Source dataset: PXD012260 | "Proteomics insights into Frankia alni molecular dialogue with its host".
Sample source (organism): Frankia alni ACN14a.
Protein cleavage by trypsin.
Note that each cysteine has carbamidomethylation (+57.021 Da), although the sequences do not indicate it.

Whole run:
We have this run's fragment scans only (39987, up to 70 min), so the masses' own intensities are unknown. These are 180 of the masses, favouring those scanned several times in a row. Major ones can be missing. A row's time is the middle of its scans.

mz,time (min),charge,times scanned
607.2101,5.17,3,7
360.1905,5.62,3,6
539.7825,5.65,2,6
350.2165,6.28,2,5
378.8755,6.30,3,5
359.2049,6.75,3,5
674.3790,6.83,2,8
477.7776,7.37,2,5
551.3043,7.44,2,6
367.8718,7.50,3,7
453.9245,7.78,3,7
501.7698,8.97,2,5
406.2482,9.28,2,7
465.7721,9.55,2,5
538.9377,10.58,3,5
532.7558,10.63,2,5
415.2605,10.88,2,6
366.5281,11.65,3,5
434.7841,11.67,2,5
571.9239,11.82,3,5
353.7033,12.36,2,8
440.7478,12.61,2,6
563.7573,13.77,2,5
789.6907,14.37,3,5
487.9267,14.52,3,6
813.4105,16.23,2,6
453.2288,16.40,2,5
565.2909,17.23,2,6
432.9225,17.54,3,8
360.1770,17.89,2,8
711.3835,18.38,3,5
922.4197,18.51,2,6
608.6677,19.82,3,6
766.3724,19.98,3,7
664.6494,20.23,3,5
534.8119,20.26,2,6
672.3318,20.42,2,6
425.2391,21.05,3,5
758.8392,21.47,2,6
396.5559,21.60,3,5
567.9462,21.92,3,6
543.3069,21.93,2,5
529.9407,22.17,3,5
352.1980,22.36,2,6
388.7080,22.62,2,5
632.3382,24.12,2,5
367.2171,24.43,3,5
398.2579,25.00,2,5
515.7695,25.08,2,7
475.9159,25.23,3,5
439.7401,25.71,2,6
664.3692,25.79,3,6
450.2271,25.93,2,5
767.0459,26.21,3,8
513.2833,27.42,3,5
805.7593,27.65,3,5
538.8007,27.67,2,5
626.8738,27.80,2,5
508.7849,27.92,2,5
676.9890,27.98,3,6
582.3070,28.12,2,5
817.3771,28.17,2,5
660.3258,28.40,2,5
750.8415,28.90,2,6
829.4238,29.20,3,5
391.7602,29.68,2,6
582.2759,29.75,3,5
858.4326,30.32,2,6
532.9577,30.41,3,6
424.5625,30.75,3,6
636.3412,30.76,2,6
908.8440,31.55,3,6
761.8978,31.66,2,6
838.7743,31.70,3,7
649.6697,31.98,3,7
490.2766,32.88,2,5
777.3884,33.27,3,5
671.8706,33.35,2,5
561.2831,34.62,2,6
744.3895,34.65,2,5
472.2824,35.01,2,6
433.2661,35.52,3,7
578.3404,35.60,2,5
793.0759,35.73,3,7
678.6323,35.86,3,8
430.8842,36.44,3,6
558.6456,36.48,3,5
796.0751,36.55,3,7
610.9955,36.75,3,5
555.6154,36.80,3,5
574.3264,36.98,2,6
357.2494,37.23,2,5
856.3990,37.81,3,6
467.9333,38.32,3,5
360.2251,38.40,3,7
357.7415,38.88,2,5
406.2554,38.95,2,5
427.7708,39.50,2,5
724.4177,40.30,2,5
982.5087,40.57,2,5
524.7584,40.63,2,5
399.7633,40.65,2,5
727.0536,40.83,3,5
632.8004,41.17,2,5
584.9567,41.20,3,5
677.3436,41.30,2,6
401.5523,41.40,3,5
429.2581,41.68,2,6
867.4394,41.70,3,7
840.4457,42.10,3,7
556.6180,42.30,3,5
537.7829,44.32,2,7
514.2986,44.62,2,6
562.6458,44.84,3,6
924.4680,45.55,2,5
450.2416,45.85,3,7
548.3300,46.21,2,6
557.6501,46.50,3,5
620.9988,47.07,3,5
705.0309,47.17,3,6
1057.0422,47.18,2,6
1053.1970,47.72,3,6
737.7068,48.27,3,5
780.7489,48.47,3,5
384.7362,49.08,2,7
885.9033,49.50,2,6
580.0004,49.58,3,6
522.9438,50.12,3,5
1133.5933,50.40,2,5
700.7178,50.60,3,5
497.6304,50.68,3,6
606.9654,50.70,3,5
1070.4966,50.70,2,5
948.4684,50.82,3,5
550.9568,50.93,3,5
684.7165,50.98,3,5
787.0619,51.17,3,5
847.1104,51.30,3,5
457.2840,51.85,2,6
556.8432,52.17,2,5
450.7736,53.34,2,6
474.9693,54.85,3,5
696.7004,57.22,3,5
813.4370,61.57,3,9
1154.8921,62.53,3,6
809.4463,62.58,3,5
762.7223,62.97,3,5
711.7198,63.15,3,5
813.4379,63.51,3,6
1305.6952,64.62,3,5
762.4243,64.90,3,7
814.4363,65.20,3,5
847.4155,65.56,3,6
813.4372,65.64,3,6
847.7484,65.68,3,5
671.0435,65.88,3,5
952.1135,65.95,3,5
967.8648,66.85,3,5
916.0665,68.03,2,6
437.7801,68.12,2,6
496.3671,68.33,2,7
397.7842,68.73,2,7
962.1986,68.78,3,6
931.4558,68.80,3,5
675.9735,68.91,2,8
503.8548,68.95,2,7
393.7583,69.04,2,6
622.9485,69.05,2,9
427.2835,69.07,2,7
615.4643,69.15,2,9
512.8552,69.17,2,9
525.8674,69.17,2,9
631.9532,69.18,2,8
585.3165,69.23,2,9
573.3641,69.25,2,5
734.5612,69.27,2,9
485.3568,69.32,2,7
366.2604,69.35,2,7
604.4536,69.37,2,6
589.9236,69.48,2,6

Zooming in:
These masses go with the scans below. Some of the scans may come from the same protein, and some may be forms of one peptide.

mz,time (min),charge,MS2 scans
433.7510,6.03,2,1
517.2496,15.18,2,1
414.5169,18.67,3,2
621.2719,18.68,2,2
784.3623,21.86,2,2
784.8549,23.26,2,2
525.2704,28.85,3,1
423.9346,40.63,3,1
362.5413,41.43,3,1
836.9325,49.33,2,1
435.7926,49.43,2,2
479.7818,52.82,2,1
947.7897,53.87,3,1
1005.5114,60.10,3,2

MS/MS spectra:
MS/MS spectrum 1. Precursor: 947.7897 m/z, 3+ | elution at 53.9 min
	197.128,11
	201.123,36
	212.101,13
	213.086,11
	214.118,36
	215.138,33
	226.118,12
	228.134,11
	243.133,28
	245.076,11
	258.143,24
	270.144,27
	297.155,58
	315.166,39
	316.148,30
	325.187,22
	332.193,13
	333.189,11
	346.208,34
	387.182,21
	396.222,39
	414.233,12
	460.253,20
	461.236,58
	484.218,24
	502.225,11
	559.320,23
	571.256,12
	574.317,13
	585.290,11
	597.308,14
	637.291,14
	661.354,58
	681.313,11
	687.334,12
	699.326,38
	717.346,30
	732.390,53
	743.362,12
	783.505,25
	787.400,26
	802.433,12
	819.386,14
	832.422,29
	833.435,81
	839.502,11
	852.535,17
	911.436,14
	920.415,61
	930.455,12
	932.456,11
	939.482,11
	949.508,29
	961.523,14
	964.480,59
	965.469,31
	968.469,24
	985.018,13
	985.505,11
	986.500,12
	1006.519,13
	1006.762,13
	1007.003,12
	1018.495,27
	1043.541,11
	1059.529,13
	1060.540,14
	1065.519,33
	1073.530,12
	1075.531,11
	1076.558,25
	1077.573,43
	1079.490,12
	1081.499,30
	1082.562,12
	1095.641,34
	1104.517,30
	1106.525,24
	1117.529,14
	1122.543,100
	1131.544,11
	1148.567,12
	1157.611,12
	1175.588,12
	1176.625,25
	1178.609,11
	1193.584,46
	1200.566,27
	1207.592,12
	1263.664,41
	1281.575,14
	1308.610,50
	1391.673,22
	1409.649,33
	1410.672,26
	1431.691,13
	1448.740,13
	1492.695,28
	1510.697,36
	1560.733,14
Candidate: AAATVDTSPATMTITTDAGTMTASLDAQK (99%)
Fragment assignments:
y3 +AQK 346.208
y4 +D 461.236
y5 +L 574.317
y6 +S 661.354
y7 +A 732.390
y8 +T 833.435
y9 +M 964.480
y10 +T 1065.519
y11 +G 1122.543
y12 +A 1193.584
y13 +D 1308.610
y14 +T 1409.649
y15 +T 1510.697
y22++ 1106.525
b3 +AAA 214.118
b4 +T 315.166
b5 +V 414.233
b8 +DTS 717.346
b12 1117.529
y2-NH3 258.143
y11-H2O 1104.517
y12-H2O 1175.588
y14-H2O 1391.673
y15-H2O 1492.695
b4-H2O 297.155
b5-H2O 396.222
b8-H2O 699.326
b11-H2O 968.469
b13-H2O 1200.566
internal-TI-H2O 197.128
internal-TV 201.123
internal-TI 215.138
internal-PAT 270.144
internal-TVD 316.148

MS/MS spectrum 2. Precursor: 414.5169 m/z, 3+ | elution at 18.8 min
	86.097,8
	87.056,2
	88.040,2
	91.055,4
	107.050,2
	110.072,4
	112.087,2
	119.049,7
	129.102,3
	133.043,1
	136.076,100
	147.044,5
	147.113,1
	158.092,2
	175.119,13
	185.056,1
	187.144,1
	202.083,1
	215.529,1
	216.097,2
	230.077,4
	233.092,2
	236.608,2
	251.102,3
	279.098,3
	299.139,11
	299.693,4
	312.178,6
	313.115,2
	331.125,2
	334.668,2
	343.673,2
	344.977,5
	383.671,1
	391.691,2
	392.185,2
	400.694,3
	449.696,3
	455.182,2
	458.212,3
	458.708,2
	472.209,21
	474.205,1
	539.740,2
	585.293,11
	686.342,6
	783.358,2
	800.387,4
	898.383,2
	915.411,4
Candidate: YYDNTLCHR (99%)
Fragment assignments:
y1 +R 175.119
y2 +H 312.178
y3 +C 472.209
y3++ 236.608
y4 +L 585.293
y5 +T 686.342
y5++ 343.673
y6 +N 800.387
y6++ 400.694
y7 +D 915.411
y7++ 458.212
y8++ +Y 539.740
y1-NH3 158.092
y3-NH3 455.182
y5-H2O++ 334.668
y6-NH3 783.358
y6-H2O++ 391.691
y6-NH3++ 392.185
y7-NH3 898.383
y7-NH3++ 449.696
a2 299.139
internal-DN-CO 202.083
internal-NT 216.097
internal-DN 230.077
internal-YD-CO 251.102
internal-YD 279.098
internal-DNT-H2O 313.115
internal-DNT 331.125
immonium L/I 86.097
immonium N 87.056
immonium D 88.040
immonium H 110.072
immonium R-NH3 112.087
immonium C(cam) 133.043
immonium Y 136.076

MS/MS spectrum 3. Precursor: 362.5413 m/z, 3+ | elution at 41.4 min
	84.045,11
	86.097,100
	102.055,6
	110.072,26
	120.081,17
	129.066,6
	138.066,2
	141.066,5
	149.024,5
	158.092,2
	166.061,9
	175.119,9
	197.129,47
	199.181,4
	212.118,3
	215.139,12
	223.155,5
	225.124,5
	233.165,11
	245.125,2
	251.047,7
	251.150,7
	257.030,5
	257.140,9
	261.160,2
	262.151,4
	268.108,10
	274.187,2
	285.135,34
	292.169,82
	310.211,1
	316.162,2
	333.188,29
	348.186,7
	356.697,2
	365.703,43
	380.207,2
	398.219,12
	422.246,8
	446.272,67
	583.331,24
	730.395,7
Candidate: ELIFHLASR (99%)
Fragment assignments:
y1 +R 175.119
y2 +S 262.151
y3 +A 333.188
y4 +L 446.272
y5 +H 583.331
y5++ 292.169
y6 +F 730.395
y6++ 365.703
y7++ +I 422.246
y1-NH3 158.092
y2-NH3 245.125
y3-NH3 316.162
y6-H2O++ 356.697
b2-H2O 225.124
a1 102.055
a2 215.139
internal-HL-CO 223.155
internal-IF-CO 233.165
internal-HL 251.150
internal-FH-CO 257.140
internal-IF 261.160
internal-FH 285.135
internal-IFH 398.219
immonium E-H2O 84.045
immonium L/I 86.097
immonium H 110.072
immonium F 120.081

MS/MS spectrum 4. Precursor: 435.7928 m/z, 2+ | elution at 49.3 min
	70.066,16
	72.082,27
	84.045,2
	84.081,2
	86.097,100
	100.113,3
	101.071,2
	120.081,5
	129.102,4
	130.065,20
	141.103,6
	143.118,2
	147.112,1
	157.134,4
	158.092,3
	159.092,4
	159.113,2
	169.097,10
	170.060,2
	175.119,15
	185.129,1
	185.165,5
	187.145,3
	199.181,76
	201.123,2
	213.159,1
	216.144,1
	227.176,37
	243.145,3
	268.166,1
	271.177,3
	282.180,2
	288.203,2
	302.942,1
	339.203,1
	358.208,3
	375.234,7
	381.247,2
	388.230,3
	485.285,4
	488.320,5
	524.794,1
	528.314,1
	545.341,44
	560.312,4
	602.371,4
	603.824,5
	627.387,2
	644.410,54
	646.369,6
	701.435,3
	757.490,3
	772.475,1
Candidate: LLVGLSIR (99%)
Fragment assignments:
y1 +R 175.119
y2 +I 288.203
y3 +S 375.234
y4 +L 488.320
y5 +G 545.341
y6 +V 644.410
y7 +L 757.490
b2 +LL 227.176
y1-NH3 158.092
y2-NH3 271.177
y3-NH3 358.208
y5-NH3 528.314
y6-NH3 627.387
a2 199.181
internal-LV-CO 185.165
internal-LS 201.123
internal-LV 213.159
immonium V 72.082
immonium L/I 86.097

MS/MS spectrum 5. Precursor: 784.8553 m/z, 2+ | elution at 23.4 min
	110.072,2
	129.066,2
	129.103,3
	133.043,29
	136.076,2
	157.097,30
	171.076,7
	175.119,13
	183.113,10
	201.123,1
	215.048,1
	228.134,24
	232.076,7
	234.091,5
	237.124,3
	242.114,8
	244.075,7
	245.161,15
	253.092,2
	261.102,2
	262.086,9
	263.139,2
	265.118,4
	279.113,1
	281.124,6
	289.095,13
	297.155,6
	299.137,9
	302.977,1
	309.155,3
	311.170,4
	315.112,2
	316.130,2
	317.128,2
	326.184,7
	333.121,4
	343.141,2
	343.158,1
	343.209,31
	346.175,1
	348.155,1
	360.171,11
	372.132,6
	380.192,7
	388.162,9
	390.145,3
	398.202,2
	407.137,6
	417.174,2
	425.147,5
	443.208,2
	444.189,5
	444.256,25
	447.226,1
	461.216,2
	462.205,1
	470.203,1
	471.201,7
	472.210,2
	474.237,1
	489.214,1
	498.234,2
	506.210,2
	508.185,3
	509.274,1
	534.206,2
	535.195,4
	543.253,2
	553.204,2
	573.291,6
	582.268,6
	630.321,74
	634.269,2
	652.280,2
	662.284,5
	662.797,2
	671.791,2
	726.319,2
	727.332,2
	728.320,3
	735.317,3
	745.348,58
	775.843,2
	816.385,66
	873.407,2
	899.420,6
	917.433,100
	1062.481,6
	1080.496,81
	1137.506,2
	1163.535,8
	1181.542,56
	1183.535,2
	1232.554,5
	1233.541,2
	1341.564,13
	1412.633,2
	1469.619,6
Candidate: VGACTYTAN(deam)GETPAR (99%)
Fragment assignments:
y1 +R 175.119
y3 +PA 343.209
y4 +T 444.256
y5 +E 573.291
y6 +G 630.321
y7 +N(deam) 745.348
y8 +A 816.385
y9 +T 917.433
y10 +Y 1080.496
y11 +T 1181.542
y12 +C 1341.564
y14 +GA 1469.619
y14++ 735.317
b2 +VG 157.097
b3 +A 228.134
b4 +C 388.162
b5 +T 489.214
b6 +Y 652.280
y3-NH3 326.184
y7-H2O 727.332
y7-NH3 728.320
y9-H2O 899.420
y10-H2O 1062.481
y11-H2O 1163.535
y11-H2O++ 582.268
y12-H2O++ 662.284
y14-H2O++ 726.319
b5-H2O 471.201
b6-H2O 634.269
a2 129.103
a4 360.171
a5 461.216
precursor-H2O++ 775.843
internal-GA 129.066
internal-AC 232.076
internal-CT-CO 234.091
internal-TY-CO 237.124
internal-CT-H2O 244.075
internal-CT 262.086
internal-TY 265.118
internal-GAC 289.095
internal-ACT-H2O 315.112
internal-ACT 333.121
internal-GACT 390.145
internal-CTY-H2O 407.137
internal-CTY 425.147
immonium C(cam) 133.043
immonium Y 136.076

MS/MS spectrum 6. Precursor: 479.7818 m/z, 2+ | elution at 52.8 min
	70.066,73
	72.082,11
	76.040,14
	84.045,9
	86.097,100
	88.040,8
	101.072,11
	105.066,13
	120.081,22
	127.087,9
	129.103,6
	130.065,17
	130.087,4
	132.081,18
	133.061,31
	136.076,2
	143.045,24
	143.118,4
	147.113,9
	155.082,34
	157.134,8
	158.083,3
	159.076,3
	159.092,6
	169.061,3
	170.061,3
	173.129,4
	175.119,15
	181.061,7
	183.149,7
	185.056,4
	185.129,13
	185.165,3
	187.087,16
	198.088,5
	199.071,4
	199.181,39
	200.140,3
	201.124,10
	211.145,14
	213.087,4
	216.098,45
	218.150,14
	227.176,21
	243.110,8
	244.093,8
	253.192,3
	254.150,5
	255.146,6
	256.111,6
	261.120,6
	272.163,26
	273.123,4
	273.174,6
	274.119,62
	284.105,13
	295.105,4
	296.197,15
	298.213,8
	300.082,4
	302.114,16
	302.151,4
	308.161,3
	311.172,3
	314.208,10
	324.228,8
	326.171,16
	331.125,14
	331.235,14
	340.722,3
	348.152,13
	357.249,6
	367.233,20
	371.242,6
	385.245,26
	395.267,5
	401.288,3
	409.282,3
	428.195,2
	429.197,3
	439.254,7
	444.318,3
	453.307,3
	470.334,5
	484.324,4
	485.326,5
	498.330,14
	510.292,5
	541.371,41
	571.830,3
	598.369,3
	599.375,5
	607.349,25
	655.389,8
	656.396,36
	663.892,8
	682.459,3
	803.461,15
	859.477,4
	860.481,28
Candidate: ILSIAISQGG (99%)
Fragment assignments:
y1 +G 76.040
y2 +G 133.061
y3 +Q 261.120
y4 +S 348.152
b2 +IL 227.176
b3 +S 314.208
b5 +IA 498.330
y3-H2O 243.110
y3-NH3 244.093
y4-NH3 331.125
b3-H2O 296.197
b4-H2O 409.282
a2 199.181
a5 470.334
internal-SIA-H2O 254.150
internal-SIA 272.163
internal-SQG 273.123
internal-IAI 298.213
internal-LSIA 385.245
immonium Q-NH3 84.045
immonium L/I 86.097
immonium Q 101.072
Probable second peptide in the scan: DWDPLLAK/2 at m/z 479.26, with y1 147.113, y2 218.150, b2 302.114, y3 331.235, y4 444.318, y5 541.371, y6 656.396

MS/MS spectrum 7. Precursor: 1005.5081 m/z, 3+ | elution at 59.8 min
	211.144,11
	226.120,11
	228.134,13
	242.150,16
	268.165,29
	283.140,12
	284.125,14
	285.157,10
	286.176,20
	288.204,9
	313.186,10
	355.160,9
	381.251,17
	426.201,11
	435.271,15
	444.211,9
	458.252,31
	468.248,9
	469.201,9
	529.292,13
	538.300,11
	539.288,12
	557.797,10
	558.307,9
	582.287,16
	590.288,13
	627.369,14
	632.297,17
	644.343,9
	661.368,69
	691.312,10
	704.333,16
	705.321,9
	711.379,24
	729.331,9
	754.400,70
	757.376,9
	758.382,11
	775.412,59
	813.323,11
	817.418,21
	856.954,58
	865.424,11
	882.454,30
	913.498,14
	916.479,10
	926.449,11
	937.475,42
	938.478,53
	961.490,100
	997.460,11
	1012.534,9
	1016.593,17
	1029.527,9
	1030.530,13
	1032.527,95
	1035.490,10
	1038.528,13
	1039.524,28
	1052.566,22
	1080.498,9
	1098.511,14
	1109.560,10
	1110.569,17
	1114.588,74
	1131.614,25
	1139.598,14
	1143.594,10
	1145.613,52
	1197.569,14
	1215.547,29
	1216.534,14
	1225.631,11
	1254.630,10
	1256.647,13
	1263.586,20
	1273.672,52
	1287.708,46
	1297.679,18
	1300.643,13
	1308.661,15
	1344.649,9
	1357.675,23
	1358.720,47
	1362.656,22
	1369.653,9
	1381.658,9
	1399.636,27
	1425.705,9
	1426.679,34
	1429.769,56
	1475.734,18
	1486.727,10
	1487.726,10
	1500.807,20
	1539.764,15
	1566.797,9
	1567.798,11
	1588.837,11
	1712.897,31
Candidate: not identified
A peptide near this m/z would explain some peaks: AVGIDLGTTNSVVSVLEGGEPTVIANAEGSR/3 at m/z 1004.86, with b3 228.134, y7 704.333, y8 817.418, y9 916.479, b11 1029.527, y11 1114.588, y13 1300.643, y14 1357.675, b18 1712.897

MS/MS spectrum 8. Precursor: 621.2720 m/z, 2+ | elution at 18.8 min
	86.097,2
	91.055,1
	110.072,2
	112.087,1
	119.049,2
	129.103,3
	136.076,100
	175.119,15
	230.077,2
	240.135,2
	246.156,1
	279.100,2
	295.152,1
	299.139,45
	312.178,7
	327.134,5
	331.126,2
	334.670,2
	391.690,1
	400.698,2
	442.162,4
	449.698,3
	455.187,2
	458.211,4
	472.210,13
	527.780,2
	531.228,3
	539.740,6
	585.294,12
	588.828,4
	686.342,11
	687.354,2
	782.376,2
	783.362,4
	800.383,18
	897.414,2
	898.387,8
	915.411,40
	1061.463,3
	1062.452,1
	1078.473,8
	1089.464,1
Same neutral mass as scan 2, in a different charge state and at about the same time. The peaks in common include scan 2's y3, y4, y5, y6, y6++, y7, y7++ and y8++.
Candidate: YYDNTLCHR (99%)
Fragment assignments:
y1 +R 175.119
y2 +H 312.178
y3 +C 472.210
y4 +L 585.294
y5 +T 686.342
y6 +N 800.383
y6++ 400.698
y7 +D 915.411
y7++ 458.211
y8 +Y 1078.473
y8++ 539.740
b2 +YY 327.134
b3 +D 442.162
y2-NH3 295.152
y3-NH3 455.187
y5-H2O++ 334.670
y6-H2O 782.376
y6-NH3 783.362
y6-H2O++ 391.690
y7-NH3 898.387
y7-NH3++ 449.698
y8-NH3++ 531.228
a2 299.139
internal-DN 230.077
internal-YD 279.100
internal-DNT 331.126
immonium L/I 86.097
immonium H 110.072
immonium R-NH3 112.087
immonium Y 136.076

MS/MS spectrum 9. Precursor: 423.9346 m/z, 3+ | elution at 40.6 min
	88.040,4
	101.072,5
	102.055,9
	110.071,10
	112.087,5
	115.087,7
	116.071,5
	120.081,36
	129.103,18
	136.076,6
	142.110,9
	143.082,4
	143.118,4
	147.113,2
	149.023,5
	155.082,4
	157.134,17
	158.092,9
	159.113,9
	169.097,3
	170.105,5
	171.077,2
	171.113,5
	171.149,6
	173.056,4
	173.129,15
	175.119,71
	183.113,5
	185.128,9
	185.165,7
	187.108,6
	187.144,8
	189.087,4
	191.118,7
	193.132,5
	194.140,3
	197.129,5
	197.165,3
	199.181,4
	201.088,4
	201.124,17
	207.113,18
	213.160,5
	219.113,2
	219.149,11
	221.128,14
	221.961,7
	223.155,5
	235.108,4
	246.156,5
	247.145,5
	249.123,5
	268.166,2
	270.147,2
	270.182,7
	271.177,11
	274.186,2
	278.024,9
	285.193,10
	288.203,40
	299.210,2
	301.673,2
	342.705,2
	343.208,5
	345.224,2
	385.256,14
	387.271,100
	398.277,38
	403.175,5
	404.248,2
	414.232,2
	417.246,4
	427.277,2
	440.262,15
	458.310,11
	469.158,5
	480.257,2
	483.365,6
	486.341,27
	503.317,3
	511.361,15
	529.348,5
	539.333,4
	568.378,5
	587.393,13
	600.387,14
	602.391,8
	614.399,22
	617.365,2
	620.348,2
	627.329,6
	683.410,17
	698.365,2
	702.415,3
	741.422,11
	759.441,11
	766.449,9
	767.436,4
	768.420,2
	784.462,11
Candidate: KGVLIGDTVVLR (99%)
Fragment assignments:
y1 +R 175.119
y2 +L 288.203
y3 +V 387.271
y3++ 194.140
y4 +V 486.341
y5 +T 587.393
y6 +D 702.415
y7 +G 759.441
b3 +KGV 285.193
b4 +L 398.277
b5 +I 511.361
b6 +G 568.378
b7 +D 683.410
b8 +T 784.462
y1-NH3 158.092
y2-NH3 271.177
y6-H2O++ 342.705
y7-H2O 741.422
b2-NH3 169.097
b3-NH3 268.166
b8-H2O 766.449
b8-NH3 767.436
b11-H2O++ 539.333
a5 483.365
internal-IG-CO 143.118
internal-IG 171.113
internal-GD 173.056
internal-TV-CO 173.129
internal-TV-H2O 183.113
internal-VL-CO 185.165
internal-TV 201.124
internal-VL 213.160
internal-GVL 270.182
immonium D 88.040
immonium R-NH3 112.087

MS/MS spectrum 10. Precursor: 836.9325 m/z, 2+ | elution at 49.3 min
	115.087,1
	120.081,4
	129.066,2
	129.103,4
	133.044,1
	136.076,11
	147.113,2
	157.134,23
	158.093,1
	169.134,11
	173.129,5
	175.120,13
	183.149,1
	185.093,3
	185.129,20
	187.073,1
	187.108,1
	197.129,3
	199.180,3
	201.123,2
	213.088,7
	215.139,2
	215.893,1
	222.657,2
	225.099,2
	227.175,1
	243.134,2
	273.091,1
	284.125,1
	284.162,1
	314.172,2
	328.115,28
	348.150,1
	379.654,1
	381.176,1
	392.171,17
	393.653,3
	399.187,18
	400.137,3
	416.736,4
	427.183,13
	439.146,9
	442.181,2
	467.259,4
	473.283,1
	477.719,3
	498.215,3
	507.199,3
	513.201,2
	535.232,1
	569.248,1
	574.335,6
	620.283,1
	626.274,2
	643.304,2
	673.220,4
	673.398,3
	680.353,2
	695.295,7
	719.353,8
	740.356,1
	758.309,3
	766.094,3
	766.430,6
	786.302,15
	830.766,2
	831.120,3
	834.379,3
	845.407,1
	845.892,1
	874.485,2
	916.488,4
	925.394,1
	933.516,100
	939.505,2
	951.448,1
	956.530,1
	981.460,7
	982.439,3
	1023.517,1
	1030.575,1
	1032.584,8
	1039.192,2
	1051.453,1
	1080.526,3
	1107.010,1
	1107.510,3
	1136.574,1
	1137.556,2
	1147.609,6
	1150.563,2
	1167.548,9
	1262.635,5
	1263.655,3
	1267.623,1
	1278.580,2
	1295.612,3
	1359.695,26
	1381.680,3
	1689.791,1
Candidate: ALEPDDVPYVTQAVR (99%)
Fragment assignments:
y1 +R 175.120
y4 +QAV 473.283
y5 +T 574.335
y6 +V 673.398
y8 +PY 933.516
y8++ 467.259
y9 +V 1032.584
y10 +D 1147.609
y11 +D 1262.635
y12 +P 1359.695
y12++ 680.353
b2 +AL 185.129
b3 +E 314.172
b7 740.356
y1-NH3 158.093
y8-NH3 916.488
b9-H2O 982.439
b13-H2O 1381.680
a2 157.134
internal-VP-CO 169.134
internal-VT-CO 173.129
internal-PD-CO 185.093
internal-VP 197.129
internal-VT 201.123
internal-PD 213.088
internal-LE-CO 215.139
internal-LE 243.134
internal-PDD 328.115
internal-PDDV 427.183
immonium Y 136.076

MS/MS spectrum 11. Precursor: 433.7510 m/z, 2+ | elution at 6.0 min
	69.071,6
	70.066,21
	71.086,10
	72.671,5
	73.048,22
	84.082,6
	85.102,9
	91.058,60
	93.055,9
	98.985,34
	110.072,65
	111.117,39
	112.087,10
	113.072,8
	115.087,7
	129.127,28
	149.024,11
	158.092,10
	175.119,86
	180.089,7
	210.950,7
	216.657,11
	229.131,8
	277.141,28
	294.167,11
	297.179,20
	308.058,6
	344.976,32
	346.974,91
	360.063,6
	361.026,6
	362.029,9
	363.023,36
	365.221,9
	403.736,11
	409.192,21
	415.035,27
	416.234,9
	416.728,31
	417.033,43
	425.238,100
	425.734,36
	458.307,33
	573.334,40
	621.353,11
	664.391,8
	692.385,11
Candidate: HRDIVAR (99%)
Fragment assignments:
y1 +R 175.119
y4 +IVA 458.307
y5 +D 573.334
y6++ +R 365.221
b2 +HR 294.167
b3 +D 409.192
b6 +IVA 692.385
y1-NH3 158.092
y2-NH3 229.131
b2-NH3 277.141
a6 664.391
precursor-NH3++ 425.238
immonium H 110.072
immonium R-NH3 112.087

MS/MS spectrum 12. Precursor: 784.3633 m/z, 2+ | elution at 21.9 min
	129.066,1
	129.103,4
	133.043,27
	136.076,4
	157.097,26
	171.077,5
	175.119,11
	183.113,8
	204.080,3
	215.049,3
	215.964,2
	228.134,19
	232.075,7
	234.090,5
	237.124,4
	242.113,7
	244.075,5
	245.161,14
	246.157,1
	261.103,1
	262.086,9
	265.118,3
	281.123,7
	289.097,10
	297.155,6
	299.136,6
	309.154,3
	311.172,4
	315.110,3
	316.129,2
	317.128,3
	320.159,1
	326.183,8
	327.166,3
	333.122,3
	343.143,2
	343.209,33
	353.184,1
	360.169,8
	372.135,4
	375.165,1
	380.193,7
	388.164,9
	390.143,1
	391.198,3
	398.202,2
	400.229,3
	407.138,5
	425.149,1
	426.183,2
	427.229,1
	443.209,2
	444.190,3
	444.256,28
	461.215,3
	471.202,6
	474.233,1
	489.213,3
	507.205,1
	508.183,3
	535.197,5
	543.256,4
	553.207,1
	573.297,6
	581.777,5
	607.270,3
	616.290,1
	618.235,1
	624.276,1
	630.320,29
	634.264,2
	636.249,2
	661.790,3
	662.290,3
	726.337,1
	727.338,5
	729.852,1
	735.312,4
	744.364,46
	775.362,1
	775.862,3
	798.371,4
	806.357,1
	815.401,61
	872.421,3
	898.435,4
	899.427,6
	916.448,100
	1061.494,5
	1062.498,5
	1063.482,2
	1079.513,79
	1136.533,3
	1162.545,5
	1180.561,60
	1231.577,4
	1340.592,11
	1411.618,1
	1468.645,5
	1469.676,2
Against scan 5, the neutral mass is about 0.98 Da lighter. Recurring here: scan 5's b3, b4, b5, y1, y3, y4, y5 and y6. Shifted by that mass: that scan's y7 to 744.364, y8 to 815.401, y9 to 916.448, y10 to 1079.513, y11 to 1180.561.
Candidate: VGACTYTANGETPAR (99%)
Fragment assignments:
y1 +R 175.119
y2 +A 246.157
y3 +P 343.209
y4 +T 444.256
y5 +E 573.297
y6 +G 630.320
y7 +N 744.364
y8 +A 815.401
y9 +T 916.448
y10 +Y 1079.513
y11 +T 1180.561
y12 +C 1340.592
y13 +A 1411.618
y14 +G 1468.645
b2 +VG 157.097
b3 +A 228.134
b4 +C 388.164
b5 +T 489.213
y3-NH3 326.183
y4-NH3 427.229
y7-NH3 727.338
y8-NH3 798.371
y9-H2O 898.435
y9-NH3 899.427
y10-H2O 1061.494
y11-H2O 1162.545
y11-H2O++ 581.777
y12-H2O++ 661.790
y12-NH3++ 662.290
b5-H2O 471.202
b6-H2O 634.264
b7-H2O 735.312
b8-H2O 806.357
a2 129.103
a4 360.169
a5 461.215
precursor-H2O++ 775.362
internal-GA 129.066
internal-AC-CO 204.080
internal-AC 232.075
internal-CT-CO 234.090
internal-TY-CO 237.124
internal-CT-H2O 244.075
internal-CT 262.086
internal-TY 265.118
internal-GAC 289.097
internal-ACT-H2O 315.110
internal-ACT 333.122
internal-GACT 390.143
internal-CTY-H2O 407.138
internal-CTY 425.149
immonium C(cam) 133.043
immonium Y 136.076
precursor-H2O++ iso1 775.862
y10-H2O iso1 1062.498

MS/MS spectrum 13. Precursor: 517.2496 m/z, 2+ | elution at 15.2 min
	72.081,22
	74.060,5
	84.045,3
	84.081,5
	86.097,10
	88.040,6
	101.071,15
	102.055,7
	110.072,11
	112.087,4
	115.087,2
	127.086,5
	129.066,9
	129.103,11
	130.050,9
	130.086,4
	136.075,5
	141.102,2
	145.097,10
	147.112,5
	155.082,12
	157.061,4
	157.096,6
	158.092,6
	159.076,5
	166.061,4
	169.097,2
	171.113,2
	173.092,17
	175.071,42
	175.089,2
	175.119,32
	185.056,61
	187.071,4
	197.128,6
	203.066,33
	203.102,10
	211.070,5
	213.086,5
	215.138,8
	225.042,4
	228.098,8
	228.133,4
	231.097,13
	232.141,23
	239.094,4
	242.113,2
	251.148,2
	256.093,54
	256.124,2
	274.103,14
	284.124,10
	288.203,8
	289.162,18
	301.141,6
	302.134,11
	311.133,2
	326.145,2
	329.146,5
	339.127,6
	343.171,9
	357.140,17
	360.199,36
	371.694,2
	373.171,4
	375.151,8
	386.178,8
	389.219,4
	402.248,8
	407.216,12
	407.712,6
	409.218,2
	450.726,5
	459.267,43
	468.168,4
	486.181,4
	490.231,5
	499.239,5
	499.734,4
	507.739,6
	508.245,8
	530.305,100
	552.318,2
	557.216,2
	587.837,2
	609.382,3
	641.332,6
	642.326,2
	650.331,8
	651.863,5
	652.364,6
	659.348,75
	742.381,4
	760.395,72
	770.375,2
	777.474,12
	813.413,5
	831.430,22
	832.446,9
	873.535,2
Candidate: DSATEAVQGR (99%)
Fragment assignments:
y1 +R 175.119
y2 +G 232.141
y3 +Q 360.199
y4 +V 459.267
y5 +A 530.305
y6 +E 659.348
y7 +T 760.395
y8 +A 831.430
b2 +DS 203.066
b3 +A 274.103
b4 +T 375.151
y1-NH3 158.092
y3-NH3 343.171
y6-H2O 641.332
y6-NH3 642.326
y7-H2O 742.381
y7-H2O++ 371.694
y8-H2O++ 407.216
y9-H2O++ 450.726
b2-H2O 185.056
b3-H2O 256.093
b4-H2O 357.140
b5-H2O 486.181
b6-H2O 557.216
a1 88.040
a2 175.071
precursor-H2O++ 508.245
internal-AT-CO 145.097
internal-AT-H2O 155.082
internal-SA 159.076
internal-AV 171.113
internal-AT 173.092
internal-TE-CO 203.102
internal-TE-H2O 213.086
internal-VQ 228.133
internal-TE 231.097
internal-ATE-H2O 284.124
internal-ATE 302.134
internal-ATEA 373.171
immonium V 72.081
immonium T 74.060
immonium E-H2O 84.045
immonium Q 101.071
immonium E 102.055
immonium R-NH3 112.087

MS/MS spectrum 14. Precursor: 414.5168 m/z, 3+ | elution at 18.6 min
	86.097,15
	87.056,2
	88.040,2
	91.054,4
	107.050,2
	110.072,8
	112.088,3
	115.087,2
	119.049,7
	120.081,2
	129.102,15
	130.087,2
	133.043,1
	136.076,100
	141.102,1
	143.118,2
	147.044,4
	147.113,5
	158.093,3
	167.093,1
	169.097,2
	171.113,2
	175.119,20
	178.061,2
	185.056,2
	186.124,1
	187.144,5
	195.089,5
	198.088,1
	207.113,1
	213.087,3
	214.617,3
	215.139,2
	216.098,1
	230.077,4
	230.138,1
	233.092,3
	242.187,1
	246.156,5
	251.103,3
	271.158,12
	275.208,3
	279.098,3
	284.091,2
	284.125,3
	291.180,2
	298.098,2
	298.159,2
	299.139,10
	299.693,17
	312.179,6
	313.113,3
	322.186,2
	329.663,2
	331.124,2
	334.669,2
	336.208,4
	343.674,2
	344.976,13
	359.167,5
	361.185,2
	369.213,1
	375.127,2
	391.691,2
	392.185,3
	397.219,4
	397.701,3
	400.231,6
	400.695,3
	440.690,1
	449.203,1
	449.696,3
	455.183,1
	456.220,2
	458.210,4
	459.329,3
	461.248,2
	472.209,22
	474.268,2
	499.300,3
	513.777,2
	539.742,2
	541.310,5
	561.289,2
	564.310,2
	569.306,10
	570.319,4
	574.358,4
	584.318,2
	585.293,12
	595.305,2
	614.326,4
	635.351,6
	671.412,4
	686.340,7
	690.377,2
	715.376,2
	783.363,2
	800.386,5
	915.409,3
The same precursor as scan 2 and at about the same time. The peaks in common include scan 2's y4, y5, y5++, y6, y6++, y7, y7++ and y8++.
Candidate: YYDNTLCHR (99%)
Fragment assignments:
y1 +R 175.119
y2 +H 312.179
y3 +C 472.209
y4 +L 585.293
y5 +T 686.340
y5++ 343.674
y6 +N 800.386
y6++ 400.695
y7 +D 915.409
y7++ 458.210
y8++ +Y 539.742
y1-NH3 158.093
y3-NH3 455.183
y5-H2O++ 334.669
y6-NH3 783.363
y6-H2O++ 391.691
y6-NH3++ 392.185
y7-H2O++ 449.203
y7-NH3++ 449.696
a2 299.139
internal-TL-CO 187.144
internal-NT-H2O 198.088
internal-TL 215.139
internal-NT 216.098
internal-DN 230.077
internal-YD-CO 251.103
internal-YD 279.098
internal-CH 298.098
internal-DNT-H2O 313.113
internal-DNT 331.124
immonium L/I 86.097
immonium N 87.056
immonium D 88.040
immonium H 110.072
immonium R-NH3 112.088
immonium C(cam) 133.043
immonium Y 136.076
Probable second peptide in the scan: SDRPLPDALKK/3 at m/z 413.91, with y1 147.113, y2 275.208, b3 359.167, b4 456.220, y4 459.329, b5 569.306, y5 574.358, y6 671.412

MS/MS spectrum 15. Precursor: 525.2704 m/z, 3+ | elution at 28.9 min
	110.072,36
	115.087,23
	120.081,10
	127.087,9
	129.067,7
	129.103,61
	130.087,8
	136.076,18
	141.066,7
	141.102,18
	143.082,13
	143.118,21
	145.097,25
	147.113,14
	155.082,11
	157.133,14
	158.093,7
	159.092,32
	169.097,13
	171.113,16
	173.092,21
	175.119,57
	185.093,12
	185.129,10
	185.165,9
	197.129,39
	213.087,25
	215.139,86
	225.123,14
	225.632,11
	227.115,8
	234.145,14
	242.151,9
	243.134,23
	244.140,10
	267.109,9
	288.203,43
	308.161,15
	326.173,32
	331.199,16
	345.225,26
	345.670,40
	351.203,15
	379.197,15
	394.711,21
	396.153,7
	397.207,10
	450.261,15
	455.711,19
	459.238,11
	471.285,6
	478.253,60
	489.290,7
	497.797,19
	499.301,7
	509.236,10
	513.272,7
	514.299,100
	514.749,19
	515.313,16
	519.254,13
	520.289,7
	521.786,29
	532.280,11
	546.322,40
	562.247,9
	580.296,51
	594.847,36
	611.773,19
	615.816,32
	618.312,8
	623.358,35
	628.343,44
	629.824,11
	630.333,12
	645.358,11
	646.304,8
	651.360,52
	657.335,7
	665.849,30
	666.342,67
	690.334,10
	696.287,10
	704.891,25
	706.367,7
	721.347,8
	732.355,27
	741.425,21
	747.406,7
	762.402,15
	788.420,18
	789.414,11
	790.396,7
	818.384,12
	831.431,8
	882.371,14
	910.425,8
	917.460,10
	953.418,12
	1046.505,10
Candidate: ELTALEEHHPELR (99%)
Fragment assignments:
y1 +R 175.119
y2 +L 288.203
y4 +PE 514.299
y5 +H 651.360
y6 +H 788.420
y6++ 394.711
y7 +E 917.460
y7++ 459.238
y8 +E 1046.505
y9++ +L 580.296
y10++ +A 615.816
y11++ +T 666.342
b2 +EL 243.134
y1-NH3 158.093
y8-H2O++ 514.749
b2-H2O 225.123
b3-H2O 326.173
b4-H2O 397.207
a2 215.139
internal-EEH 396.153
internal-LEEH 509.236
immonium H 110.072

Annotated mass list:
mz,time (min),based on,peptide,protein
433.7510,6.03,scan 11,HRDIVAR,ligA
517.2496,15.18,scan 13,DSATEAVQGR,ligA
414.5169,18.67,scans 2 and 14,YYDNTLCHR,Peptidyl-prolyl cis-trans isomerase B (PPIase B) (Rotamase B) (Q0RNT5)
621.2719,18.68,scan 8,YYDNTLCHR,Peptidyl-prolyl cis-trans isomerase B (PPIase B) (Rotamase B) (Q0RNT5)
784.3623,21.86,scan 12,VGACTYTANGETPAR,Peptidyl-prolyl cis-trans isomerase B (PPIase B) (Rotamase B) (Q0RNT5)
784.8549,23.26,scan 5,VGACTYTAN(deam)GETPAR,Peptidyl-prolyl cis-trans isomerase B (PPIase B) (Rotamase B) (Q0RNT5)
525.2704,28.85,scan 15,ELTALEEHHPELR,ligA
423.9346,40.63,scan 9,KGVLIGDTVVLR,ligA
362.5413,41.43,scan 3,ELIFHLASR,ligA
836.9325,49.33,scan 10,ALEPDDVPYVTQAVR,hemE
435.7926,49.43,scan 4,LLVGLSIR,ligA
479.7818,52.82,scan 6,ILSIAISQGG,Peptidyl-prolyl cis-trans isomerase B (PPIase B) (Rotamase B) (Q0RNT5)
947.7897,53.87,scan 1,AAATVDTSPATMTITTDAGTMTASLDAQK,Peptidyl-prolyl cis-trans isomerase B (PPIase B) (Rotamase B) (Q0RNT5)
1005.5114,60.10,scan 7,unassigned,-

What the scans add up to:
- Scans 1, 2, 5, 6, 8, 12 and 14: 4 peptides of Peptidyl-prolyl cis-trans isomerase B (PPIase B) (Rotamase B) (FRAAL2152, Q0RNT5). These scans cover residues 45-59, 66-94, 110-118 and 232-241 of its 241 residues.
- Scans 3, 4, 9, 11, 13 and 15: 6 peptides of DNA ligase (ligA, Q0RDH8). These scans cover residues 96-108, 418-429, 489-497, 562-569, 620-626 and 663-672 of its 771 residues.